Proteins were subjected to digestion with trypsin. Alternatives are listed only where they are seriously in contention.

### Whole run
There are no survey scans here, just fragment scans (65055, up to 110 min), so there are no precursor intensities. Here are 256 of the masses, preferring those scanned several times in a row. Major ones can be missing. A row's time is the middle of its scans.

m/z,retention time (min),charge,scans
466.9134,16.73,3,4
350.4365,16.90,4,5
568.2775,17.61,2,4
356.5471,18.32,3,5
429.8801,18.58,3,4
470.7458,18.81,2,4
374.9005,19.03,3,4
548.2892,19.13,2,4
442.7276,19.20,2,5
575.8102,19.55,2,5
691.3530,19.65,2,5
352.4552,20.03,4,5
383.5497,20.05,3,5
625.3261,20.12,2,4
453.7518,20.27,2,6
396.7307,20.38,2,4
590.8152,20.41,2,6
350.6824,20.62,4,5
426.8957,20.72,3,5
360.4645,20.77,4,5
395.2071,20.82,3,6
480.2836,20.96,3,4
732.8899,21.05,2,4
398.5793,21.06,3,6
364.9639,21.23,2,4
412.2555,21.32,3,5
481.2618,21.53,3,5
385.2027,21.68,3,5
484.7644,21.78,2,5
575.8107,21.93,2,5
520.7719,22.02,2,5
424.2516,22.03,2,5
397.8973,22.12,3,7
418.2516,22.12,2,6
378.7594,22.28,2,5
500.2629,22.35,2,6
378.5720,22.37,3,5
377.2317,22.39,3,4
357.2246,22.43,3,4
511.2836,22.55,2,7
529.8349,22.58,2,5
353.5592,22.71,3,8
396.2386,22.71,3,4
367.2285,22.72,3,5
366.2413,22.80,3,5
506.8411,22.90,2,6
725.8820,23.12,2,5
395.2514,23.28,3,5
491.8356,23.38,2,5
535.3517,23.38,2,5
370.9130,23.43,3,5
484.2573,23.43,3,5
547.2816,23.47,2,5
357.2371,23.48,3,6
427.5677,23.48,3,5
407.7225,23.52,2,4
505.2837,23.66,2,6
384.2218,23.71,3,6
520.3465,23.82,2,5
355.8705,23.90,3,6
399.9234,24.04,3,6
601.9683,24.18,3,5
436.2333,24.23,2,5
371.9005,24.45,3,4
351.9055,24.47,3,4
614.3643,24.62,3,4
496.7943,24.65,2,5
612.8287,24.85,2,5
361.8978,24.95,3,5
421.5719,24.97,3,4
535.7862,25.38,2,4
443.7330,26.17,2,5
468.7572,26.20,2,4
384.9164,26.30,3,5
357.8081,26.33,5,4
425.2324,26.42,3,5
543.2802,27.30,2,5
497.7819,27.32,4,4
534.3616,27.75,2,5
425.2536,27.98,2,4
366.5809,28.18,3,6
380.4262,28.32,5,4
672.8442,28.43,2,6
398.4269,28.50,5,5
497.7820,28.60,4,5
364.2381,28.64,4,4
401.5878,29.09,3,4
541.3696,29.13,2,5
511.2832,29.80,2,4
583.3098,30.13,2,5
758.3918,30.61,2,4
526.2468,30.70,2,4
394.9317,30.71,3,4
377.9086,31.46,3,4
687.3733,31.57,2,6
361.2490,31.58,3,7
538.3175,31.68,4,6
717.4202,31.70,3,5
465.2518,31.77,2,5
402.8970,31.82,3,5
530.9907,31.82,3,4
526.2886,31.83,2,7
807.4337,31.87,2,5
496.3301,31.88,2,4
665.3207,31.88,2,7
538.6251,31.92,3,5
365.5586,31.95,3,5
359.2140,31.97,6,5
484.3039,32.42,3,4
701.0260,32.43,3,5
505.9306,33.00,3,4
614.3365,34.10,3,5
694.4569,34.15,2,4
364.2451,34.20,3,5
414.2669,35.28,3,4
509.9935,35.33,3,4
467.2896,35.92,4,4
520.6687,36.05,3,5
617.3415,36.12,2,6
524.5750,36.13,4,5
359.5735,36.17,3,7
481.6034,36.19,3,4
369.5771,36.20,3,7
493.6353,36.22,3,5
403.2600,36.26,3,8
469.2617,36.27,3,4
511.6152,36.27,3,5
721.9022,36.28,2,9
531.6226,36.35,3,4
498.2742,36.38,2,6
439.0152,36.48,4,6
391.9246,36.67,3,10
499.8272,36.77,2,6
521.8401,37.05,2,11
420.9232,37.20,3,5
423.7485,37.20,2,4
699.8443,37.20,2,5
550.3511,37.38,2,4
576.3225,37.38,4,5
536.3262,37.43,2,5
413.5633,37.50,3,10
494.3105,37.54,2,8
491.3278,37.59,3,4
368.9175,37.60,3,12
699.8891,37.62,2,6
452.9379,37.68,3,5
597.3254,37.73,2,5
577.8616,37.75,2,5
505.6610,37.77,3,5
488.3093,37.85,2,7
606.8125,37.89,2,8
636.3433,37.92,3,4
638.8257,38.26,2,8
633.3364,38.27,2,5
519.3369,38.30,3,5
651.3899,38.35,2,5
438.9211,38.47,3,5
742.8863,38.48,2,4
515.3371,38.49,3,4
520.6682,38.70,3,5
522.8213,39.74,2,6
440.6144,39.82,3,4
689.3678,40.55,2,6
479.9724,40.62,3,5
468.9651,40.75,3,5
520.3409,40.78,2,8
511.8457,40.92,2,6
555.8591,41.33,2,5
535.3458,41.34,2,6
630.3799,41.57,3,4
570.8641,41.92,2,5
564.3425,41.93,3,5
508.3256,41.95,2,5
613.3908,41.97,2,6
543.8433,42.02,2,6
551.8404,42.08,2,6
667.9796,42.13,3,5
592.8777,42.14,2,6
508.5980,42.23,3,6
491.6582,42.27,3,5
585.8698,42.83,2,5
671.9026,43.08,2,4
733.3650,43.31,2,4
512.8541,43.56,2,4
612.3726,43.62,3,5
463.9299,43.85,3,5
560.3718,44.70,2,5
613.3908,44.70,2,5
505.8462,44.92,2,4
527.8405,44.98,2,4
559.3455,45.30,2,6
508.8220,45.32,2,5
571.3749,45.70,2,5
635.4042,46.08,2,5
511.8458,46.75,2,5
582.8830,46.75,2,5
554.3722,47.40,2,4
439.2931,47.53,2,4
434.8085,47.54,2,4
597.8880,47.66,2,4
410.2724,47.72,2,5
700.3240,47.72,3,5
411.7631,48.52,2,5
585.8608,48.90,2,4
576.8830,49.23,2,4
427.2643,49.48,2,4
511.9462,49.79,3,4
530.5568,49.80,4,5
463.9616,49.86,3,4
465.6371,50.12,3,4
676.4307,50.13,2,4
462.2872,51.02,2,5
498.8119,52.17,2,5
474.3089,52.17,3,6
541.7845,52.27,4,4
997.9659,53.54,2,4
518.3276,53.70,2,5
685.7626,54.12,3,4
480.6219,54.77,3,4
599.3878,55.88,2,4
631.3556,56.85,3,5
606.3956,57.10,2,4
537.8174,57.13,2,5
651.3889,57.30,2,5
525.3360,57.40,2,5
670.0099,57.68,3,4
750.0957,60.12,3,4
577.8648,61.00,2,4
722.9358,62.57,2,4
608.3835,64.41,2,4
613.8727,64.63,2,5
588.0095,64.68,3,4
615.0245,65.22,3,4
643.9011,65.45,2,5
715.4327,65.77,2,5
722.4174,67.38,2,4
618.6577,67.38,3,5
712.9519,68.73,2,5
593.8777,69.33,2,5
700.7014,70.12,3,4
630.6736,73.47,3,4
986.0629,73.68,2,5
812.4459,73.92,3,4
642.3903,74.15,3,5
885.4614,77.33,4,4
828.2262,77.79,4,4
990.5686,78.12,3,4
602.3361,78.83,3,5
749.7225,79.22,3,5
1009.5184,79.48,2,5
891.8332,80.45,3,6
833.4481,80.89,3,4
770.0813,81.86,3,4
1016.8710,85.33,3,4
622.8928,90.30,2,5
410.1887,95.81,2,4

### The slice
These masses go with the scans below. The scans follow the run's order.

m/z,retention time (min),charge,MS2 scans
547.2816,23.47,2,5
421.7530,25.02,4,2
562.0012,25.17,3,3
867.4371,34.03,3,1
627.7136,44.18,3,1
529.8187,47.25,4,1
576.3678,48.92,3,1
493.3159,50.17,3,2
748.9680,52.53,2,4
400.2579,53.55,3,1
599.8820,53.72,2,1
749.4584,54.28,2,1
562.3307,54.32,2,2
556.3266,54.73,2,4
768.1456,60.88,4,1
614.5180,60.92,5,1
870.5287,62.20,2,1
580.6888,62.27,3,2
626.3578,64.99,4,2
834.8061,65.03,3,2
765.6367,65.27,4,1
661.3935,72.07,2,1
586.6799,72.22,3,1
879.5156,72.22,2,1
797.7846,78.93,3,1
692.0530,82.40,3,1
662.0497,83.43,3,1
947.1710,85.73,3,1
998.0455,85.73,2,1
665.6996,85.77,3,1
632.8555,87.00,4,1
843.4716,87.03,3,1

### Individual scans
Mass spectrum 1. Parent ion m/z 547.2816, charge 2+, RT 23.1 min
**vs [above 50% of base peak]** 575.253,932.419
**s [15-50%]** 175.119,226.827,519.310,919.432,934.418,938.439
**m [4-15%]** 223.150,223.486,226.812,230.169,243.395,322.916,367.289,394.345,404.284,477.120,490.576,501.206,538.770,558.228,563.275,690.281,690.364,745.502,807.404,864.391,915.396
Explained peaks: y_1 (175.12); b_1 (404.28); y_4-NH3 (501.21); b_2 (519.31); parent-NH3^2 (538.77); y_5-NH3 (558.23); y_5 (575.25); y_6 (690.28)
Candidate: [TMTpro]-VDGNNDR
How sure: strong

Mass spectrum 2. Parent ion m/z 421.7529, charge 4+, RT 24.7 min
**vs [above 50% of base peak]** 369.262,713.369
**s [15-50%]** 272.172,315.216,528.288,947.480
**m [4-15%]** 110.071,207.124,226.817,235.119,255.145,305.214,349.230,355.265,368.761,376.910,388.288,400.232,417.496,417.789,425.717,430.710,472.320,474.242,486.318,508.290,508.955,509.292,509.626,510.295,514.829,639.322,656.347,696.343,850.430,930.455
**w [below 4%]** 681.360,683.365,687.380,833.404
Explained peaks: imm. H (110.07); internal PH-CO (207.12); internal PH (235.12); y_2-NH3 (255.15); y_2 (272.17); tag ion (305.21); b_1^2 (369.26); y_3 (400.23); parent-NH3^4 (417.50); b_2^2 (417.79); y_7^2 (425.72); y_8^2 (474.24); b_3^2 (486.32); b_4^2 (514.83); y_4 (528.29); y_5-NH3 (639.32); y_5 (656.35); y_6-NH3 (696.34); y_6 (713.37); y_7-NH3 (833.40); y_7 (850.43); y_8-NH3 (930.46); y_8 (947.48)
Candidate: [TMTpro]-K[TMTpro]PHGQQQPR
How sure: very strong

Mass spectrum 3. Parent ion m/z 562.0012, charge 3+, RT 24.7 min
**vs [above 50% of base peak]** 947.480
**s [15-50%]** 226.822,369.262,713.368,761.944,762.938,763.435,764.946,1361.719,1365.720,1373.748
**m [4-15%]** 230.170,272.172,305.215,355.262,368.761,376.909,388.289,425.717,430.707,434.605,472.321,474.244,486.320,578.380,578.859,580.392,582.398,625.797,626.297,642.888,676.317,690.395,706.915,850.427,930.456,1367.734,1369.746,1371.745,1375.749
Same neutral mass as scan 2, in a different charge state and at about the same time. Shared peaks include that scan's b_1^2, b_3^2, y_2, y_6, y_7, y_7^2, y_8 and y_8^2.
Explained peaks: y_2 (272.17); tag ion (305.22); b_1^2 (369.26); y_7^2 (425.72); y_8^2 (474.24); b_3^2 (486.32); b_5^2 (578.86); b_6^2 (642.89); internal PHGQQQ (676.32); b_7^2 (706.92); y_6 (713.37); y_7 (850.43); y_8-NH3 (930.46); y_8 (947.48)
Candidate: [TMTpro]-K[TMTpro]PHGQQQPR
How sure: very strong

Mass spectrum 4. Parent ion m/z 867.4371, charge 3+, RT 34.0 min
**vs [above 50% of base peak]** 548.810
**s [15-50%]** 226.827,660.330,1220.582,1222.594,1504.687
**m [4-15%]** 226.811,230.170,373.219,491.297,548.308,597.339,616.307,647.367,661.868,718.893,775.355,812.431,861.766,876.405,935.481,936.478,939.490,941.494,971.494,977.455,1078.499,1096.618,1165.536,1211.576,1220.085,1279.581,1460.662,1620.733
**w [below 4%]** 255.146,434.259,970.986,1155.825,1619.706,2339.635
Explained peaks: y_2-NH3 (255.15); y_3 (373.22); b_1 (434.26); b_3^2 (491.30); b_4^2 (548.81); b_5^2 (597.34); y_6 (660.33); y_7 (775.36); b_9^2 (812.43); parent-NH3^3 (861.77); y_8 (876.41); b_12^2 (970.99); b_12^2 iso1 (971.49); y_9 (977.46); y_10 (1078.50); b_4 (1096.62); y_11 (1165.54); y_12 (1279.58); y_14 (1504.69); y_15 (1619.71)
Candidate: [TMTpro]-EK[TMTpro]DDPQNSTTTDTGETPR
How sure: very strong

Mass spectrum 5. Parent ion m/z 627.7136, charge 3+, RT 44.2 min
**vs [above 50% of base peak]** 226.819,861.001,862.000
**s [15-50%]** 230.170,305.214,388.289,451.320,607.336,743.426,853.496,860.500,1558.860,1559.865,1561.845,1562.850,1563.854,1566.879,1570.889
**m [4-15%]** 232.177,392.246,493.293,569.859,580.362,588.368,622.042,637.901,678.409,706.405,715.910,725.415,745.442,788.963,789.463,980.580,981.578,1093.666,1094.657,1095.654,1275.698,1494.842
Explained peaks: tag ion (305.21); b_1 (392.25); y_1 (451.32); b_2 (493.29); b_5^2 (569.86); y_2 (580.36); y_4^2 (588.37); b_3 (607.34); parent-NH3^3 (622.04); y_5^2 (637.90); a_4 (678.41); b_4 (706.41); b_7^2 (715.91); y_3-H2O (725.42); y_3 (743.43); y_7^2 (745.44)
Candidate: [TMTpro]-STNVK[TMTpro]YEK[TMTpro]
How sure: very strong

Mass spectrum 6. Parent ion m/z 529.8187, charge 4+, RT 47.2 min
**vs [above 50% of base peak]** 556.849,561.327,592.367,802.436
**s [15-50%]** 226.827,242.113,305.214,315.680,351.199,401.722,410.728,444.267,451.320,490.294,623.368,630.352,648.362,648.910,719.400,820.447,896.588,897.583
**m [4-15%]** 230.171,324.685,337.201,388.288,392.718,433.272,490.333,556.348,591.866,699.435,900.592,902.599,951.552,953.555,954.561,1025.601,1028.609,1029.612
Explained peaks: tag ion (305.21); b_2 (433.27); y_1 (451.32); b_3 (490.29); internal GK[TMTpro] (490.33); y_5^2 (556.85); b_4 (561.33); y_6^2 (592.37); y_3 (623.37); b_5-H2O (630.35); b_5 (648.36); y_7^2 (648.91); y_8^2 (699.44); b_6 (719.40); b_7-H2O (802.44); b_7 (820.45)
Candidate: [TMTpro]-GAGASATLAGK[TMTpro]GDK[TMTpro]
How sure: very strong

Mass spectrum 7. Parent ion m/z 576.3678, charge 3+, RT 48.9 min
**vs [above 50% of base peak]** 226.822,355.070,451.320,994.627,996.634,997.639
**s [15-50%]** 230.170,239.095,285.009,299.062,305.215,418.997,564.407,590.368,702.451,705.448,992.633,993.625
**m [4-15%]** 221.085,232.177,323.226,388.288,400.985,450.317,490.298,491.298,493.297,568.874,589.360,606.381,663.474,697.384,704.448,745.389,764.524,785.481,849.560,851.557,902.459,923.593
Explained peaks: none
Candidate: unassigned

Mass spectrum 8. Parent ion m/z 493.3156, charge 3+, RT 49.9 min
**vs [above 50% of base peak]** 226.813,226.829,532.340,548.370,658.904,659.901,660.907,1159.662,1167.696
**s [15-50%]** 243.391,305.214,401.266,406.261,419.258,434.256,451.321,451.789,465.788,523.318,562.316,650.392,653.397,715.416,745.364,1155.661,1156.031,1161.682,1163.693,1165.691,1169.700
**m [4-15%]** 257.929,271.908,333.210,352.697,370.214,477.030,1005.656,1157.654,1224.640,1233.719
Explained peaks: tag ion (305.21); b_4^2 (401.27); b_1 (419.26); y_1 (451.32); b_5^2 (465.79); b_2 (532.34); y_2 (548.37)
Candidate: [TMTpro]-NILREPK[TMTpro]
How sure: strong

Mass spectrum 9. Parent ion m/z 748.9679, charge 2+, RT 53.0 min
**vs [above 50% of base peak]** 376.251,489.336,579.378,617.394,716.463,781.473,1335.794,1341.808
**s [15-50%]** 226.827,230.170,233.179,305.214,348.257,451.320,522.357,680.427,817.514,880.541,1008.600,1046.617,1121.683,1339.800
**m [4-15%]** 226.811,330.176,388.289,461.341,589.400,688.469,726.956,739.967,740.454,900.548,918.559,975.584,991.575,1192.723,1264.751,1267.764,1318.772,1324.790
Explained peaks: tag ion (305.21); a_1 (348.26); b_1 (376.25); y_1 (451.32); a_2 (461.34); b_2 (489.34); y_2 (522.36); y_3 (579.38); a_3 (589.40); b_3 (617.39); y_4 (680.43); a_4 (688.47); b_4 (716.46); parent-H2O^2 (739.97); parent-NH3^2 (740.45); y_5 (781.47); b_5 (817.51); y_6 (880.54); b_6-H2O (900.55); b_6 (918.56); b_7 (975.58); y_7-NH3 (991.58); y_7 (1008.60); b_8 (1046.62); y_8 (1121.68)
Candidate: [TMTpro]-AIQVTTGAK[TMTpro]
How sure: very strong

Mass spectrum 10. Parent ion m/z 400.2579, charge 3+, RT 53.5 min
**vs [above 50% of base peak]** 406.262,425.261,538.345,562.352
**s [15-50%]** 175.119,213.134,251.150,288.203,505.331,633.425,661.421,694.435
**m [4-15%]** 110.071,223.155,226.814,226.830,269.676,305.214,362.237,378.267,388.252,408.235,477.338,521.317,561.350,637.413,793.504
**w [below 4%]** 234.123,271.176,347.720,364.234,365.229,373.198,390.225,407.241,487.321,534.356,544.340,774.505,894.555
Explained peaks: imm. H (110.07); y_1 (175.12); y_3^2 (213.13); internal IH-CO (223.16); internal IH (251.15); y_4^2 (269.68); y_2-NH3 (271.18); y_2 (288.20); tag ion (305.21); y_6^2 (347.72); internal IHL (364.23); a_1 (378.27); b_1 (406.26); internal GVIH (407.24); y_3-NH3 (408.24); y_3 (425.26); a_2 (477.34); b_2-H2O (487.32); b_2 (505.33); y_4-NH3 (521.32); a_3 (534.36); y_4 (538.35); b_3-H2O (544.34); b_3 (562.35); a_4 (633.43); y_5 (637.41); b_4 (661.42); y_6 (694.44); b_5 (774.51); y_7 (793.50)
Candidate: [TMTpro]-TVGVIHLR
How sure: very strong

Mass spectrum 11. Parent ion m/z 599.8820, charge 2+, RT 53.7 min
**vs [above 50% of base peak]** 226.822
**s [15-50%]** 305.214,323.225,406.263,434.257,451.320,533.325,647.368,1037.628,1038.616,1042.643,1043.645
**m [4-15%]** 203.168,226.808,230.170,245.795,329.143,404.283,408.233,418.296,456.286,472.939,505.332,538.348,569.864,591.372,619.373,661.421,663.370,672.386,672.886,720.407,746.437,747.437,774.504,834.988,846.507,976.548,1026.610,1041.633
Same neutral mass as scan 10, at another charge and at about the same time. Shared peaks include scan 10's b_1, b_2, b_4, b_5 and y_4.
Explained peaks: tag ion (305.21); b_1 (406.26); y_3-NH3 (408.23); b_6^2 (456.29); b_2 (505.33); y_4 (538.35); parent-NH3^2 (591.37); b_4 (661.42); b_5 (774.50)
Candidate: [TMTpro]-TVGVIHLR
How sure: strong

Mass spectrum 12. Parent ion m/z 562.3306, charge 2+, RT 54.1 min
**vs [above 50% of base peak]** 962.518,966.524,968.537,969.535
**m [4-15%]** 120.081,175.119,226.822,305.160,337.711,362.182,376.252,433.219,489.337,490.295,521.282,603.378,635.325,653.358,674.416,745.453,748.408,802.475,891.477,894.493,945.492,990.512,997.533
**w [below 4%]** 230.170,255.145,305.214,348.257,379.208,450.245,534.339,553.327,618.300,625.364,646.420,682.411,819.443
Explained peaks: imm. F (120.08); y_1 (175.12); y_2-NH3 (305.16); tag ion (305.21); a_1 (348.26); y_3-NH3 (362.18); b_1 (376.25); y_3 (379.21); y_4-NH3 (433.22); y_4 (450.25); b_2 (489.34); y_5 (521.28); parent-H2O^2 (553.33); b_3 (603.38); y_6-NH3 (618.30); y_6 (635.33); a_4 (646.42); b_4 (674.42); b_5 (745.45); y_7 (748.41); b_6 (802.48)
Candidate: [TMTpro]-ALNAAGFR
How sure: very strong

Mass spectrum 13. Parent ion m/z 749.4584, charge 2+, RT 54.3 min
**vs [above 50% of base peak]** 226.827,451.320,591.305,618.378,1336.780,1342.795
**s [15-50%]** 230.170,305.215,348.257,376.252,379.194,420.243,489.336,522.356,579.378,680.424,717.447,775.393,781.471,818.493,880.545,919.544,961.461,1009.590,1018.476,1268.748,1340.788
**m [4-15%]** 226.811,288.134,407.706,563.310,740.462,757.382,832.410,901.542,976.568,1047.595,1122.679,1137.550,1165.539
Relative to scan 9, this peptide measures about 0.98 Da heavier. The peaks in common include that scan's b_1, b_2, y_1, y_2, y_3, y_4, y_5 and y_6. Moved by the same mass: that scan's b_3 to 618.38, b_4 to 717.45, b_5 to 818.49, b_6 to 919.54, b_7 to 976.57.
Explained peaks: tag ion (305.22); a_1 (348.26); b_1 (376.25); y_1 (451.32); b_2 (489.34); y_2 (522.36); y_3 (579.38); b_3 (618.38); y_4 (680.42); b_4 (717.45); parent-H2O^2 (740.46); y_5 (781.47); b_5 (818.49); y_6 (880.55); b_6-H2O (901.54); b_6 (919.54); b_7 (976.57); y_7 (1009.59); b_8 (1047.60); y_8 (1122.68)
Candidate: [TMTpro]-AIQ[Deamidated]VTTGAK[TMTpro]
How sure: very strong

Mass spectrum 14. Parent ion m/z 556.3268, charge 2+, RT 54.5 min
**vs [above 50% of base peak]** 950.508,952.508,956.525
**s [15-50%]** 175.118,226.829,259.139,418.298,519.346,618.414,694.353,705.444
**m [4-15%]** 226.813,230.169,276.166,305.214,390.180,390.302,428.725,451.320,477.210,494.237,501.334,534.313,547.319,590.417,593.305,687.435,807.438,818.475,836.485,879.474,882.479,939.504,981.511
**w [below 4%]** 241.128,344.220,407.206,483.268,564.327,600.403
Explained peaks: y_1 (175.12); y_2-NH3 (259.14); y_2 (276.17); tag ion (305.21); y_3-NH3 (390.18); a_1 (390.30); y_3 (407.21); b_1 (418.30); y_4-NH3 (477.21); y_4 (494.24); b_2-H2O (501.33); b_2 (519.35); parent-H2O^2 (547.32); a_3 (590.42); y_5 (593.31); b_3-H2O (600.40); b_3 (618.41); b_4-H2O (687.44); y_6 (694.35); b_4 (705.44); b_5-H2O (818.48); b_5 (836.49)
Candidate: [TMTpro]-LTVSMTR
How sure: very strong

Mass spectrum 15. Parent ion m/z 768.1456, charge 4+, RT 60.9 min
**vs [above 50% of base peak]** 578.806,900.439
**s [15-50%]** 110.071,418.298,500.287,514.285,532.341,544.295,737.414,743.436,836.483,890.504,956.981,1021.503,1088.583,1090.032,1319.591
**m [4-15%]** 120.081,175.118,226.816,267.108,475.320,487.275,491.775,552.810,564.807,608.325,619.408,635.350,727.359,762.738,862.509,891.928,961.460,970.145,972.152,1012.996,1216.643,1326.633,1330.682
Explained peaks: imm. H (110.07); imm. F (120.08); y_1 (175.12); internal HE (267.11); b_1 (418.30); b_2 (475.32); b_7^2 (514.29); b_3 (532.34); b_8^2 (578.81); b_9^2 (635.35); b_5 (743.44); a_6 (862.51); b_6 (890.50); y_14-NH3^2 (891.93); y_14^2 (900.44); y_15^2 (956.98); y_7 (961.46); y_16-NH3^2 (1013.00); y_16^2 (1021.50); y_17^2 (1090.03); y_10 (1319.59)
Candidate: [TMTpro]-LGGPNFHEIPINRPTC[Carbamidomethyl]PYHNFQR isolated at M+1
How sure: very strong

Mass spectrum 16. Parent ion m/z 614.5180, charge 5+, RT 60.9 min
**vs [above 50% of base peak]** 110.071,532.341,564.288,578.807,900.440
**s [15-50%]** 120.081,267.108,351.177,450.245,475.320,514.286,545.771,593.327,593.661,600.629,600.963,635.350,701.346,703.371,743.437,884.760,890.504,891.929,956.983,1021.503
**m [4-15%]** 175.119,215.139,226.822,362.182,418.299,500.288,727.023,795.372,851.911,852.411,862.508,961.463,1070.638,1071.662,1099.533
Explained peaks: imm. H (110.07); imm. F (120.08); y_1 (175.12); internal HE (267.11); y_5^2 (351.18); b_1 (418.30); y_3 (450.25); b_2 (475.32); b_7^2 (514.29); b_3 (532.34); y_4 (564.29); b_8^2 (578.81); y_14^3 (600.63); y_14^3 iso1 (600.96); b_9^2 (635.35); y_5 (701.35); b_16^3 (703.37); y_17^3 (727.02); b_5 (743.44); y_12^2 (795.37); y_13^2 (851.91); y_13^2 iso1 (852.41); a_6 (862.51); b_6 (890.50); y_14-NH3^2 (891.93); y_14^2 (900.44); y_15^2 (956.98); y_7 (961.46); y_16^2 (1021.50)
Candidate: [TMTpro]-LGGPNFHEIPINRPTC[Carbamidomethyl]PYHNFQR
How sure: very strong

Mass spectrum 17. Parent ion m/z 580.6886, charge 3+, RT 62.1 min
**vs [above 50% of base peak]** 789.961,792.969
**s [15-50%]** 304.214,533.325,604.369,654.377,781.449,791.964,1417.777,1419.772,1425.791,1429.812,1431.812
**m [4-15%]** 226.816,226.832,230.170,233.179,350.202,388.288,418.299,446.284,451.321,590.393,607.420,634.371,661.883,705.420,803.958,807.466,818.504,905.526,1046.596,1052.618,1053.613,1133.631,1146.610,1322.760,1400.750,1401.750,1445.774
Explained peaks: y_2^2 (304.21); b_1 (418.30); y_1 (451.32); b_2 (533.33); y_2-NH3 (590.39); y_8^2 (604.37); y_2 (607.42); b_3 (634.37); y_9^2 (661.88); y_3-NH3 (705.42); y_4-NH3 (818.50); b_6 (905.53); b_8 (1133.63); y_9 (1322.76)
Candidate: [TMTpro]-LDTTGLIDRK[TMTpro]
How sure: very strong

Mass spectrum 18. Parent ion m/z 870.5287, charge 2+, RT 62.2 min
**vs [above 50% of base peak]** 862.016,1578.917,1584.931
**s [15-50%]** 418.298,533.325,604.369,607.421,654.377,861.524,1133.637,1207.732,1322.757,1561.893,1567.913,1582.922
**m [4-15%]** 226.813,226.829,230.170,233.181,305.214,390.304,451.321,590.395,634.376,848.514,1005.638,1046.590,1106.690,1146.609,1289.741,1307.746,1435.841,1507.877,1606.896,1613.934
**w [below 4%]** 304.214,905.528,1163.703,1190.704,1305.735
Same neutral mass as scan 17, at another charge and at about the same time. Recurring here: that scan's b_2, b_3, b_6, b_8, y_1, y_2, y_8^2 and y_9.
Explained peaks: tag ion (305.21); a_1 (390.30); b_1 (418.30); y_1 (451.32); b_2 (533.33); y_2-NH3 (590.40); y_8^2 (604.37); y_2 (607.42); b_3 (634.38); parent-H2O^2 (861.52); parent-NH3^2 (862.02); b_6 (905.53); y_6 (1005.64); y_7 (1106.69); b_8 (1133.64); y_8-NH3 (1190.70); y_8 (1207.73); b_9 (1289.74); y_9-NH3 (1305.74); y_9 (1322.76)
Candidate: [TMTpro]-LDTTGLIDRK[TMTpro]
How sure: very strong

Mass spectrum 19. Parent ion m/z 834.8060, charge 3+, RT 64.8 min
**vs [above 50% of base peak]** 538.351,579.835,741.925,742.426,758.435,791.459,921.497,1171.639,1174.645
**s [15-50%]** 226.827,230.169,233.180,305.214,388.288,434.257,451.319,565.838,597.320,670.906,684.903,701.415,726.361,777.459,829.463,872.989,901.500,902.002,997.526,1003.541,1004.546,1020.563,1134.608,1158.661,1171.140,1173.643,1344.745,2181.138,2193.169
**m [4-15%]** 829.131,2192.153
Explained peaks: tag ion (305.21); b_1 (434.26); y_1 (451.32); y_2 (538.35); b_4^2 (579.84); b_2 (597.32); b_6^2 (684.90); y_3 (701.42); b_3 (726.36); b_7^2 (741.93); b_7^2 iso1 (742.43); y_4 (758.44); b_8^2 (791.46); parent-NH3^3 (829.13); parent-NH3^3 iso1 (829.46); b_9^2 (872.99); b_10^2 (901.50); b_10^2 iso1 (902.00); y_5 (921.50); y_6-NH3 (1003.54); y_6-NH3 iso1 (1004.55); y_6 (1020.56); y_7 (1134.61); b_4 (1158.66); y_9 (1344.75)
Candidate: [TMTpro]-EYEK[TMTpro]PLNVYGYSK[TMTpro]
How sure: very strong

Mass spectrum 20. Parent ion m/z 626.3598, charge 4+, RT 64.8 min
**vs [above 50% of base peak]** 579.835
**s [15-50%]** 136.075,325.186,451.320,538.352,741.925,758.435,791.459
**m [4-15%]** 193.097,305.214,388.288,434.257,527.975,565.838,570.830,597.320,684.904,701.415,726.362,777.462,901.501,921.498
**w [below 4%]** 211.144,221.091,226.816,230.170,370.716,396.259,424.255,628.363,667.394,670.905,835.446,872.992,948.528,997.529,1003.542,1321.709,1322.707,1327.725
Same neutral mass as scan 19, at another charge and at about the same time. Shared peaks include scan 19's b_8^2, b_9^2, b_10^2, y_1, y_2, y_3, y_4 and y_5.
Explained peaks: imm. Y (136.08); internal YG-CO (193.10); internal PL (211.14); internal YG (221.09); tag ion (305.21); internal PLN (325.19); y_4-H2O^2 (370.72); internal PLNV (424.26); b_1 (434.26); y_1 (451.32); y_2 (538.35); b_4-H2O^2 (570.83); b_4^2 (579.84); b_2 (597.32); b_5^2 (628.36); b_6^2 (684.90); y_3 (701.42); b_3 (726.36); b_7^2 (741.93); y_4 (758.44); b_8^2 (791.46); b_9^2 (872.99); b_10^2 (901.50); y_5 (921.50); y_6-NH3 (1003.54); y_9-NH3 (1327.73)
Candidate: [TMTpro]-EYEK[TMTpro]PLNVYGYSK[TMTpro]
How sure: very strong

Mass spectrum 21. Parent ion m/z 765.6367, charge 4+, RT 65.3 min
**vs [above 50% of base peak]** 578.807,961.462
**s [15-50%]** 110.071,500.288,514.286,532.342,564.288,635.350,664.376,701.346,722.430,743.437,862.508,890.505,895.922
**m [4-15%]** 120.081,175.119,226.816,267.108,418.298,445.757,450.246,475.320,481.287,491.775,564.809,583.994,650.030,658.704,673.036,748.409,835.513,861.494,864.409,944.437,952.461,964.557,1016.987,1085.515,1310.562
Against scan 16, the neutral mass is about 9.04 Da lighter. Shared peaks include that scan's b_7^2, b_8^2, b_9^2, y_1, y_3, y_4, y_5 and y_7. Shifted by that mass, divided by the ion's charge: scan 16's y_14^2 to 895.92, y_15^2 to 952.46, y_16^2 to 1016.99.
Explained peaks: imm. H (110.07); imm. F (120.08); y_1 (175.12); internal HE (267.11); b_1 (418.30); y_3 (450.25); b_2 (475.32); internal PINR (481.29); b_7^2 (514.29); b_3 (532.34); y_4 (564.29); b_8^2 (578.81); b_13^3 (583.99); b_9^2 (635.35); b_15^3 (650.03); y_5 (701.35); b_5 (743.44); a_6 (862.51); y_6 (864.41); b_6 (890.51); y_14^2 (895.92); y_7-NH3 (944.44); y_15^2 (952.46); y_7 (961.46); y_16^2 (1016.99); y_17^2 (1085.52); y_10 (1310.56)
Candidate: [TMTpro]-LGGPNFHEIPINRPTC[Trioxidation]PYHNFQR
How sure: strong

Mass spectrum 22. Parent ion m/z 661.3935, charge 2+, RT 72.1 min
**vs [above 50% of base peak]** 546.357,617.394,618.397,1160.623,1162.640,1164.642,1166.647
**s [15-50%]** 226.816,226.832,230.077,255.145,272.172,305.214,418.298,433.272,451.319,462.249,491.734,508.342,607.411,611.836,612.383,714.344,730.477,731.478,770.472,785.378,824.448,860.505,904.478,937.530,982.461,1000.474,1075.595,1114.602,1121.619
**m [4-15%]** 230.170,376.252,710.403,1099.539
Explained peaks: y_2-NH3 (255.15); y_2 (272.17); tag ion (305.21); b_1 (418.30); y_5 (612.38); b_3 (710.40); b_4 (824.45); b_5 (937.53)
Candidate: [TMTpro]-IYENILPR
How sure: strong

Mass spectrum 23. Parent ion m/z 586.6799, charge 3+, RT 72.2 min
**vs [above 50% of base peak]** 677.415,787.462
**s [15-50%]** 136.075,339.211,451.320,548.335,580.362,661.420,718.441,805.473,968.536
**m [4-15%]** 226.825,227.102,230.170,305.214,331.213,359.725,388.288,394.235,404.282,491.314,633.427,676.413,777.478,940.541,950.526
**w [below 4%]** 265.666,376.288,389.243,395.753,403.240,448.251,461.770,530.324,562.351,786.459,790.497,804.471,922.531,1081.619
Explained peaks: imm. Y (136.08); internal PE (227.10); tag ion (305.21); y_3^2 (339.21); a_1 (376.29); y_4^2 (395.75); b_1 (404.28); y_1 (451.32); b_2 (491.31); b_3-H2O (530.32); b_3 (548.34); y_2-H2O (562.35); y_2 (580.36); a_4 (633.43); b_4 (661.42); y_3 (677.42); b_5 (718.44); a_6 (777.48); b_6-H2O (787.46); y_4 (790.50); b_6 (805.47); a_7 (940.54); b_7-H2O (950.53); b_7 (968.54); b_8 (1081.62)
Candidate: [TMTpro]-VSGIGSYLPEK[TMTpro]
How sure: very strong

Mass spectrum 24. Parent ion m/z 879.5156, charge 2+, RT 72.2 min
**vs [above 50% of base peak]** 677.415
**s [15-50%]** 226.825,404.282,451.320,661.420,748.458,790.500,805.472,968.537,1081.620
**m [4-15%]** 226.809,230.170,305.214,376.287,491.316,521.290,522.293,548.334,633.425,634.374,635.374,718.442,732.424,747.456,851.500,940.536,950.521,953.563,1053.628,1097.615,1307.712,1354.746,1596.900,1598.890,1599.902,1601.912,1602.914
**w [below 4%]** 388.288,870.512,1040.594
Same neutral mass as scan 23, in a different charge state and at about the same time. Shared peaks include that scan's b_4, b_5, b_6, b_7, b_8, y_1, y_3 and y_4.
Explained peaks: tag ion (305.21); a_1 (376.29); b_1 (404.28); y_1 (451.32); b_2 (491.32); b_3 (548.33); a_4 (633.43); b_4 (661.42); y_3 (677.42); b_5 (718.44); y_4 (790.50); b_6 (805.47); parent-H2O^2 (870.51); a_7 (940.54); b_7-H2O (950.52); y_5 (953.56); b_7 (968.54); y_6 (1040.59); a_8 (1053.63); b_8 (1081.62); y_7 (1097.62); b_10 (1307.71); y_10 (1354.75)
Candidate: [TMTpro]-VSGIGSYLPEK[TMTpro]
How sure: very strong

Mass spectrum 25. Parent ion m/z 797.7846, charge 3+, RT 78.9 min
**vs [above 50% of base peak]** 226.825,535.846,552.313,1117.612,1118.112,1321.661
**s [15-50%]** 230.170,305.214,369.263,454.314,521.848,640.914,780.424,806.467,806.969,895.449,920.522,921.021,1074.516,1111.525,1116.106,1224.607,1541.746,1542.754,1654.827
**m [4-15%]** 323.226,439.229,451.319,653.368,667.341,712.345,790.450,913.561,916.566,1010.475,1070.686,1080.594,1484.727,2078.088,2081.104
Explained peaks: tag ion (305.21); b_1^2 (369.26); y_3 (439.23); b_3^2 (454.31); b_4^2 (535.85); y_4 (552.31); b_6^2 (640.91); y_5 (667.34); y_6 (780.42); b_9^2 (806.47); b_9^2 iso1 (806.97); y_7 (895.45); b_11^2 (920.52); b_11^2 iso1 (921.02); y_8 (1010.48); b_4 (1070.69); y_9 (1111.53); y_10 (1224.61); y_11 (1321.66); y_12 (1484.73); y_13 (1541.75); y_13 iso1 (1542.75); y_14 (1654.83)
Candidate: [TMTpro]-K[TMTpro]LGYPITDDLDIYTR
How sure: very strong

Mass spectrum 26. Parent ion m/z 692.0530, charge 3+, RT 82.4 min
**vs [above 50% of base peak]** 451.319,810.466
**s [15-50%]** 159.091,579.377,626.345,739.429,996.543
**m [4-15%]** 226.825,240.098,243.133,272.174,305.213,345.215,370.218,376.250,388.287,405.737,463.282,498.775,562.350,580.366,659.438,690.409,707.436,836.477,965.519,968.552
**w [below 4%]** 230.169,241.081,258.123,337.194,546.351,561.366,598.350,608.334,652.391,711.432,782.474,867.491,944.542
Explained peaks: imm. W (159.09); internal IE (243.13); internal AW (258.12); tag ion (305.21); b_1 (376.25); y_1 (451.32); b_2 (463.28); y_2-H2O (561.37); y_2-NH3 (562.35); y_2 (579.38); a_3 (598.35); b_3-H2O (608.33); b_3 (626.35); y_3-NH3 (690.41); y_3 (707.44); a_4 (711.43); b_4 (739.43); a_5 (782.47); b_5 (810.47); y_4 (836.48); y_5 (965.52); a_6 (968.55); b_6 (996.54)
Candidate: [TMTpro]-ASYLAWIEEQQK[TMTpro]
How sure: very strong

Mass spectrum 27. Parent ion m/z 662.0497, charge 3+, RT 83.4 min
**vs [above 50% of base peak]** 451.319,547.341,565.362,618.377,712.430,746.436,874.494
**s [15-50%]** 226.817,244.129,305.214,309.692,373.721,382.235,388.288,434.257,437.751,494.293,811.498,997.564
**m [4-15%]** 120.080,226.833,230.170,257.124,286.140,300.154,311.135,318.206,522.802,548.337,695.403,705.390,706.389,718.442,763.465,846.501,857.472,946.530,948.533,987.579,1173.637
Explained peaks: imm. F (120.08); internal QQ (257.12); internal GEV (286.14); internal IGE (300.15); tag ion (305.21); b_1 (434.26); y_1 (451.32); b_2 (547.34); y_2-NH3 (548.34); y_2 (565.36); b_3 (618.38); y_3-NH3 (695.40); y_3 (712.43); a_4 (718.44); b_4 (746.44); y_4 (811.50); a_5 (846.50); b_5-NH3 (857.47); b_5 (874.49); b_6 (987.58); y_6 (997.56); b_8 (1173.64)
Candidate: [TMTpro]-ELAQQIGEVFNK[TMTpro]
How sure: very strong

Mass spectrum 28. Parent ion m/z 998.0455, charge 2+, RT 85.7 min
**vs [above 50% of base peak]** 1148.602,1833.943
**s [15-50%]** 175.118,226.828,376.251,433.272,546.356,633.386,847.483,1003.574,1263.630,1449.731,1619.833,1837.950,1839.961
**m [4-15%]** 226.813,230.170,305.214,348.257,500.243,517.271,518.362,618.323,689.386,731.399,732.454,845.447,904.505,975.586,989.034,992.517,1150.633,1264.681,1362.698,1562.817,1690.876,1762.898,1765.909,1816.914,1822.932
Explained peaks: y_1 (175.12); tag ion (305.21); a_1 (348.26); b_1 (376.25); b_2 (433.27); y_4-NH3 (500.24); y_4 (517.27); a_3 (518.36); b_3 (546.36); y_5 (618.32); b_4 (633.39); y_6 (731.40); b_5 (732.45); y_7 (845.45); b_6 (847.48); b_7 (904.51); parent-H2O^2 (989.03); y_8 (992.52); b_8 (1003.57); y_10 (1148.60); b_9 (1150.63); y_11 (1263.63); b_10 (1264.68); y_12 (1362.70); y_13 (1449.73); y_14 (1562.82); y_15 (1619.83)
Candidate: [TMTpro]-AGLSVDGVFNLTNIDR
How sure: very strong

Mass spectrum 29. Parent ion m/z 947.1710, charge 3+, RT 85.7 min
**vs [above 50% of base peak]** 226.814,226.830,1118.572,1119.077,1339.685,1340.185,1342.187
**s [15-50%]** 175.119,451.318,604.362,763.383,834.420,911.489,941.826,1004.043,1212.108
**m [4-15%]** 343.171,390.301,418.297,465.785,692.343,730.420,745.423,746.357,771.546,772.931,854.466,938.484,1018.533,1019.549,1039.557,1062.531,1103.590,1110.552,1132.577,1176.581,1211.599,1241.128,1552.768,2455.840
Explained peaks: y_1 (175.12); y_3-NH3 (343.17); a_1 (390.30); b_1 (418.30); b_6^2 (465.79); b_3 (604.36); y_6 (692.34); y_7-NH3 (746.36); y_7 (763.38); b_12^2 (772.93); y_8 (834.42); b_13^2 (854.47); b_14^2 (911.49); b_15-NH3^2 (938.48); y_10 (1018.53); y_21^2 (1118.57); y_21^2 iso1 (1119.08); y_11 (1132.58); y_23^2 (1211.60); y_23^2 iso1 (1212.11); y_15 (1552.77)
Candidate: [TMTpro]-LADIGRVEESLGYNAIAAGFQGQR
How sure: strong

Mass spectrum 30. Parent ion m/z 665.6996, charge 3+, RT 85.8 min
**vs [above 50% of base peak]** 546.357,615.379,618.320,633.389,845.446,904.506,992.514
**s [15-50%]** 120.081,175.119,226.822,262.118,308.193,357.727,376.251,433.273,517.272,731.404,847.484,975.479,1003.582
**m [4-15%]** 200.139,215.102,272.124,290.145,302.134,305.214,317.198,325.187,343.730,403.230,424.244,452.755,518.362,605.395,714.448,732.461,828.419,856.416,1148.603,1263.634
Same neutral mass as scan 28, in a different charge state and at about the same time. Recurring here: scan 28's y_1, y_4, y_5, y_6, y_7, y_8, y_10 and y_11.
Explained peaks: imm. F (120.08); y_1 (175.12); internal VD (215.10); internal FN (262.12); internal VDG (272.12); y_2 (290.15); internal SVD (302.13); tag ion (305.21); b_1 (376.25); y_3 (403.23); b_2 (433.27); y_4 (517.27); a_3 (518.36); b_3 (546.36); a_4 (605.40); b_4-H2O (615.38); y_5 (618.32); b_4 (633.39); b_5-H2O (714.45); y_6 (731.40); b_5 (732.46); y_7-NH3 (828.42); y_7 (845.45); b_6 (847.48); b_7 (904.51); y_8 (992.51); b_8 (1003.58); y_10 (1148.60); y_11 (1263.63)
Candidate: [TMTpro]-AGLSVDGVFNLTNIDR
How sure: very strong

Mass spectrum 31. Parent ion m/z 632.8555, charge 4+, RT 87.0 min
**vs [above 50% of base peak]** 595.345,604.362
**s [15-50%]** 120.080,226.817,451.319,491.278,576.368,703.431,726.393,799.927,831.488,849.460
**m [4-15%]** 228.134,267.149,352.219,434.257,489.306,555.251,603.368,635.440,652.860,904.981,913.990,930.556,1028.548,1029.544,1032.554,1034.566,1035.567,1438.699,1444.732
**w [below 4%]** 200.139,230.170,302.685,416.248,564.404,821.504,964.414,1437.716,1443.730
Explained peaks: imm. F (120.08); internal VQ-CO (200.14); internal VQ (228.13); b_1 (434.26); y_1 (451.32); y_6^2 (489.31); b_2 (491.28); internal PDRAD (555.25); y_2 (564.40); a_3 (576.37); y_8^2 (595.35); b_3 (604.36); y_3 (635.44); y_9^2 (652.86); b_4 (703.43); y_10^2 (726.39); y_11^2 (799.93); y_5 (821.50); b_5 (831.49); y_12^2 (849.46); y_13-NH3^2 (904.98); b_6 (930.56)
Candidate: [TMTpro]-EGIVQVFFDPDRADALK[TMTpro]
How sure: very strong

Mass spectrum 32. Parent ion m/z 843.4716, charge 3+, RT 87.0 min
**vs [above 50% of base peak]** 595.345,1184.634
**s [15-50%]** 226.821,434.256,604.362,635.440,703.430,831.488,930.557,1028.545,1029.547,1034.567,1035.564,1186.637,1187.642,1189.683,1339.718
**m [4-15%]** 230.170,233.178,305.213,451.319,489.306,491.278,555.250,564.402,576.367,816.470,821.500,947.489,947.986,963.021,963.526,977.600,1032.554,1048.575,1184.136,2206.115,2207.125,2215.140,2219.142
The same neutral mass as scan 31, in a different charge state and at about the same time. Shared peaks include that scan's b_5, b_6, y_1, y_2, y_3, y_5, y_6^2 and y_8^2.
Explained peaks: tag ion (305.21); b_1 (434.26); y_1 (451.32); y_6^2 (489.31); b_2 (491.28); internal PDRAD (555.25); y_2 (564.40); a_3 (576.37); y_8^2 (595.35); b_3 (604.36); y_3 (635.44); b_4 (703.43); y_5 (821.50); b_5 (831.49); b_6 (930.56); b_14^2 (947.49); b_14^2 iso1 (947.99); y_14^2 (963.02); y_14^2 iso1 (963.53); y_6 (977.60); y_8 (1189.68); b_9 (1339.72)
Candidate: [TMTpro]-EGIVQVFFDPDRADALK[TMTpro]
How sure: very strong

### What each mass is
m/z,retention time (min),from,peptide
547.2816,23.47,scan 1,[TMTpro]-VDGNNDR
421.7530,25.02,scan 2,[TMTpro]-K[TMTpro]PHGQQQPR
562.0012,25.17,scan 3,[TMTpro]-K[TMTpro]PHGQQQPR
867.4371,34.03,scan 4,[TMTpro]-EK[TMTpro]DDPQNSTTTDTGETPR
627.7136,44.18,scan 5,[TMTpro]-STNVK[TMTpro]YEK[TMTpro]
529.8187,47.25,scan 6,[TMTpro]-GAGASATLAGK[TMTpro]GDK[TMTpro]
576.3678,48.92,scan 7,no label
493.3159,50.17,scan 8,[TMTpro]-NILREPK[TMTpro]
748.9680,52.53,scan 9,[TMTpro]-AIQVTTGAK[TMTpro]
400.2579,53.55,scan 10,[TMTpro]-TVGVIHLR
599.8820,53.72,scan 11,[TMTpro]-TVGVIHLR
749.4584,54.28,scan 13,[TMTpro]-AIQ[Deamidated]VTTGAK[TMTpro]
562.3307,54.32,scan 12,[TMTpro]-ALNAAGFR
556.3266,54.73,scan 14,[TMTpro]-LTVSMTR
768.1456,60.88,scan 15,[TMTpro]-LGGPNFHEIPINRPTC[Carbamidomethyl]PYHNFQR isolated at M+1
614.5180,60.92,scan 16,[TMTpro]-LGGPNFHEIPINRPTC[Carbamidomethyl]PYHNFQR
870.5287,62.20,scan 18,[TMTpro]-LDTTGLIDRK[TMTpro]
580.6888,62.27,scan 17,[TMTpro]-LDTTGLIDRK[TMTpro]
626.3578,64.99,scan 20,[TMTpro]-EYEK[TMTpro]PLNVYGYSK[TMTpro]
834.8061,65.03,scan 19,[TMTpro]-EYEK[TMTpro]PLNVYGYSK[TMTpro]
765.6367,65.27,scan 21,[TMTpro]-LGGPNFHEIPINRPTC[Trioxidation]PYHNFQR
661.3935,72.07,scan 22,[TMTpro]-IYENILPR
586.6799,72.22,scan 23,[TMTpro]-VSGIGSYLPEK[TMTpro]
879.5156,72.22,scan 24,[TMTpro]-VSGIGSYLPEK[TMTpro]
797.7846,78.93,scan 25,[TMTpro]-K[TMTpro]LGYPITDDLDIYTR
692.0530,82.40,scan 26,[TMTpro]-ASYLAWIEEQQK[TMTpro]
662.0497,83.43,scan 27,[TMTpro]-ELAQQIGEVFNK[TMTpro]
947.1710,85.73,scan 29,[TMTpro]-LADIGRVEESLGYNAIAAGFQGQR
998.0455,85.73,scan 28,[TMTpro]-AGLSVDGVFNLTNIDR
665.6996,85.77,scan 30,[TMTpro]-AGLSVDGVFNLTNIDR
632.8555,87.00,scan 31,[TMTpro]-EGIVQVFFDPDRADALK[TMTpro]
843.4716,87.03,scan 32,[TMTpro]-EGIVQVFFDPDRADALK[TMTpro]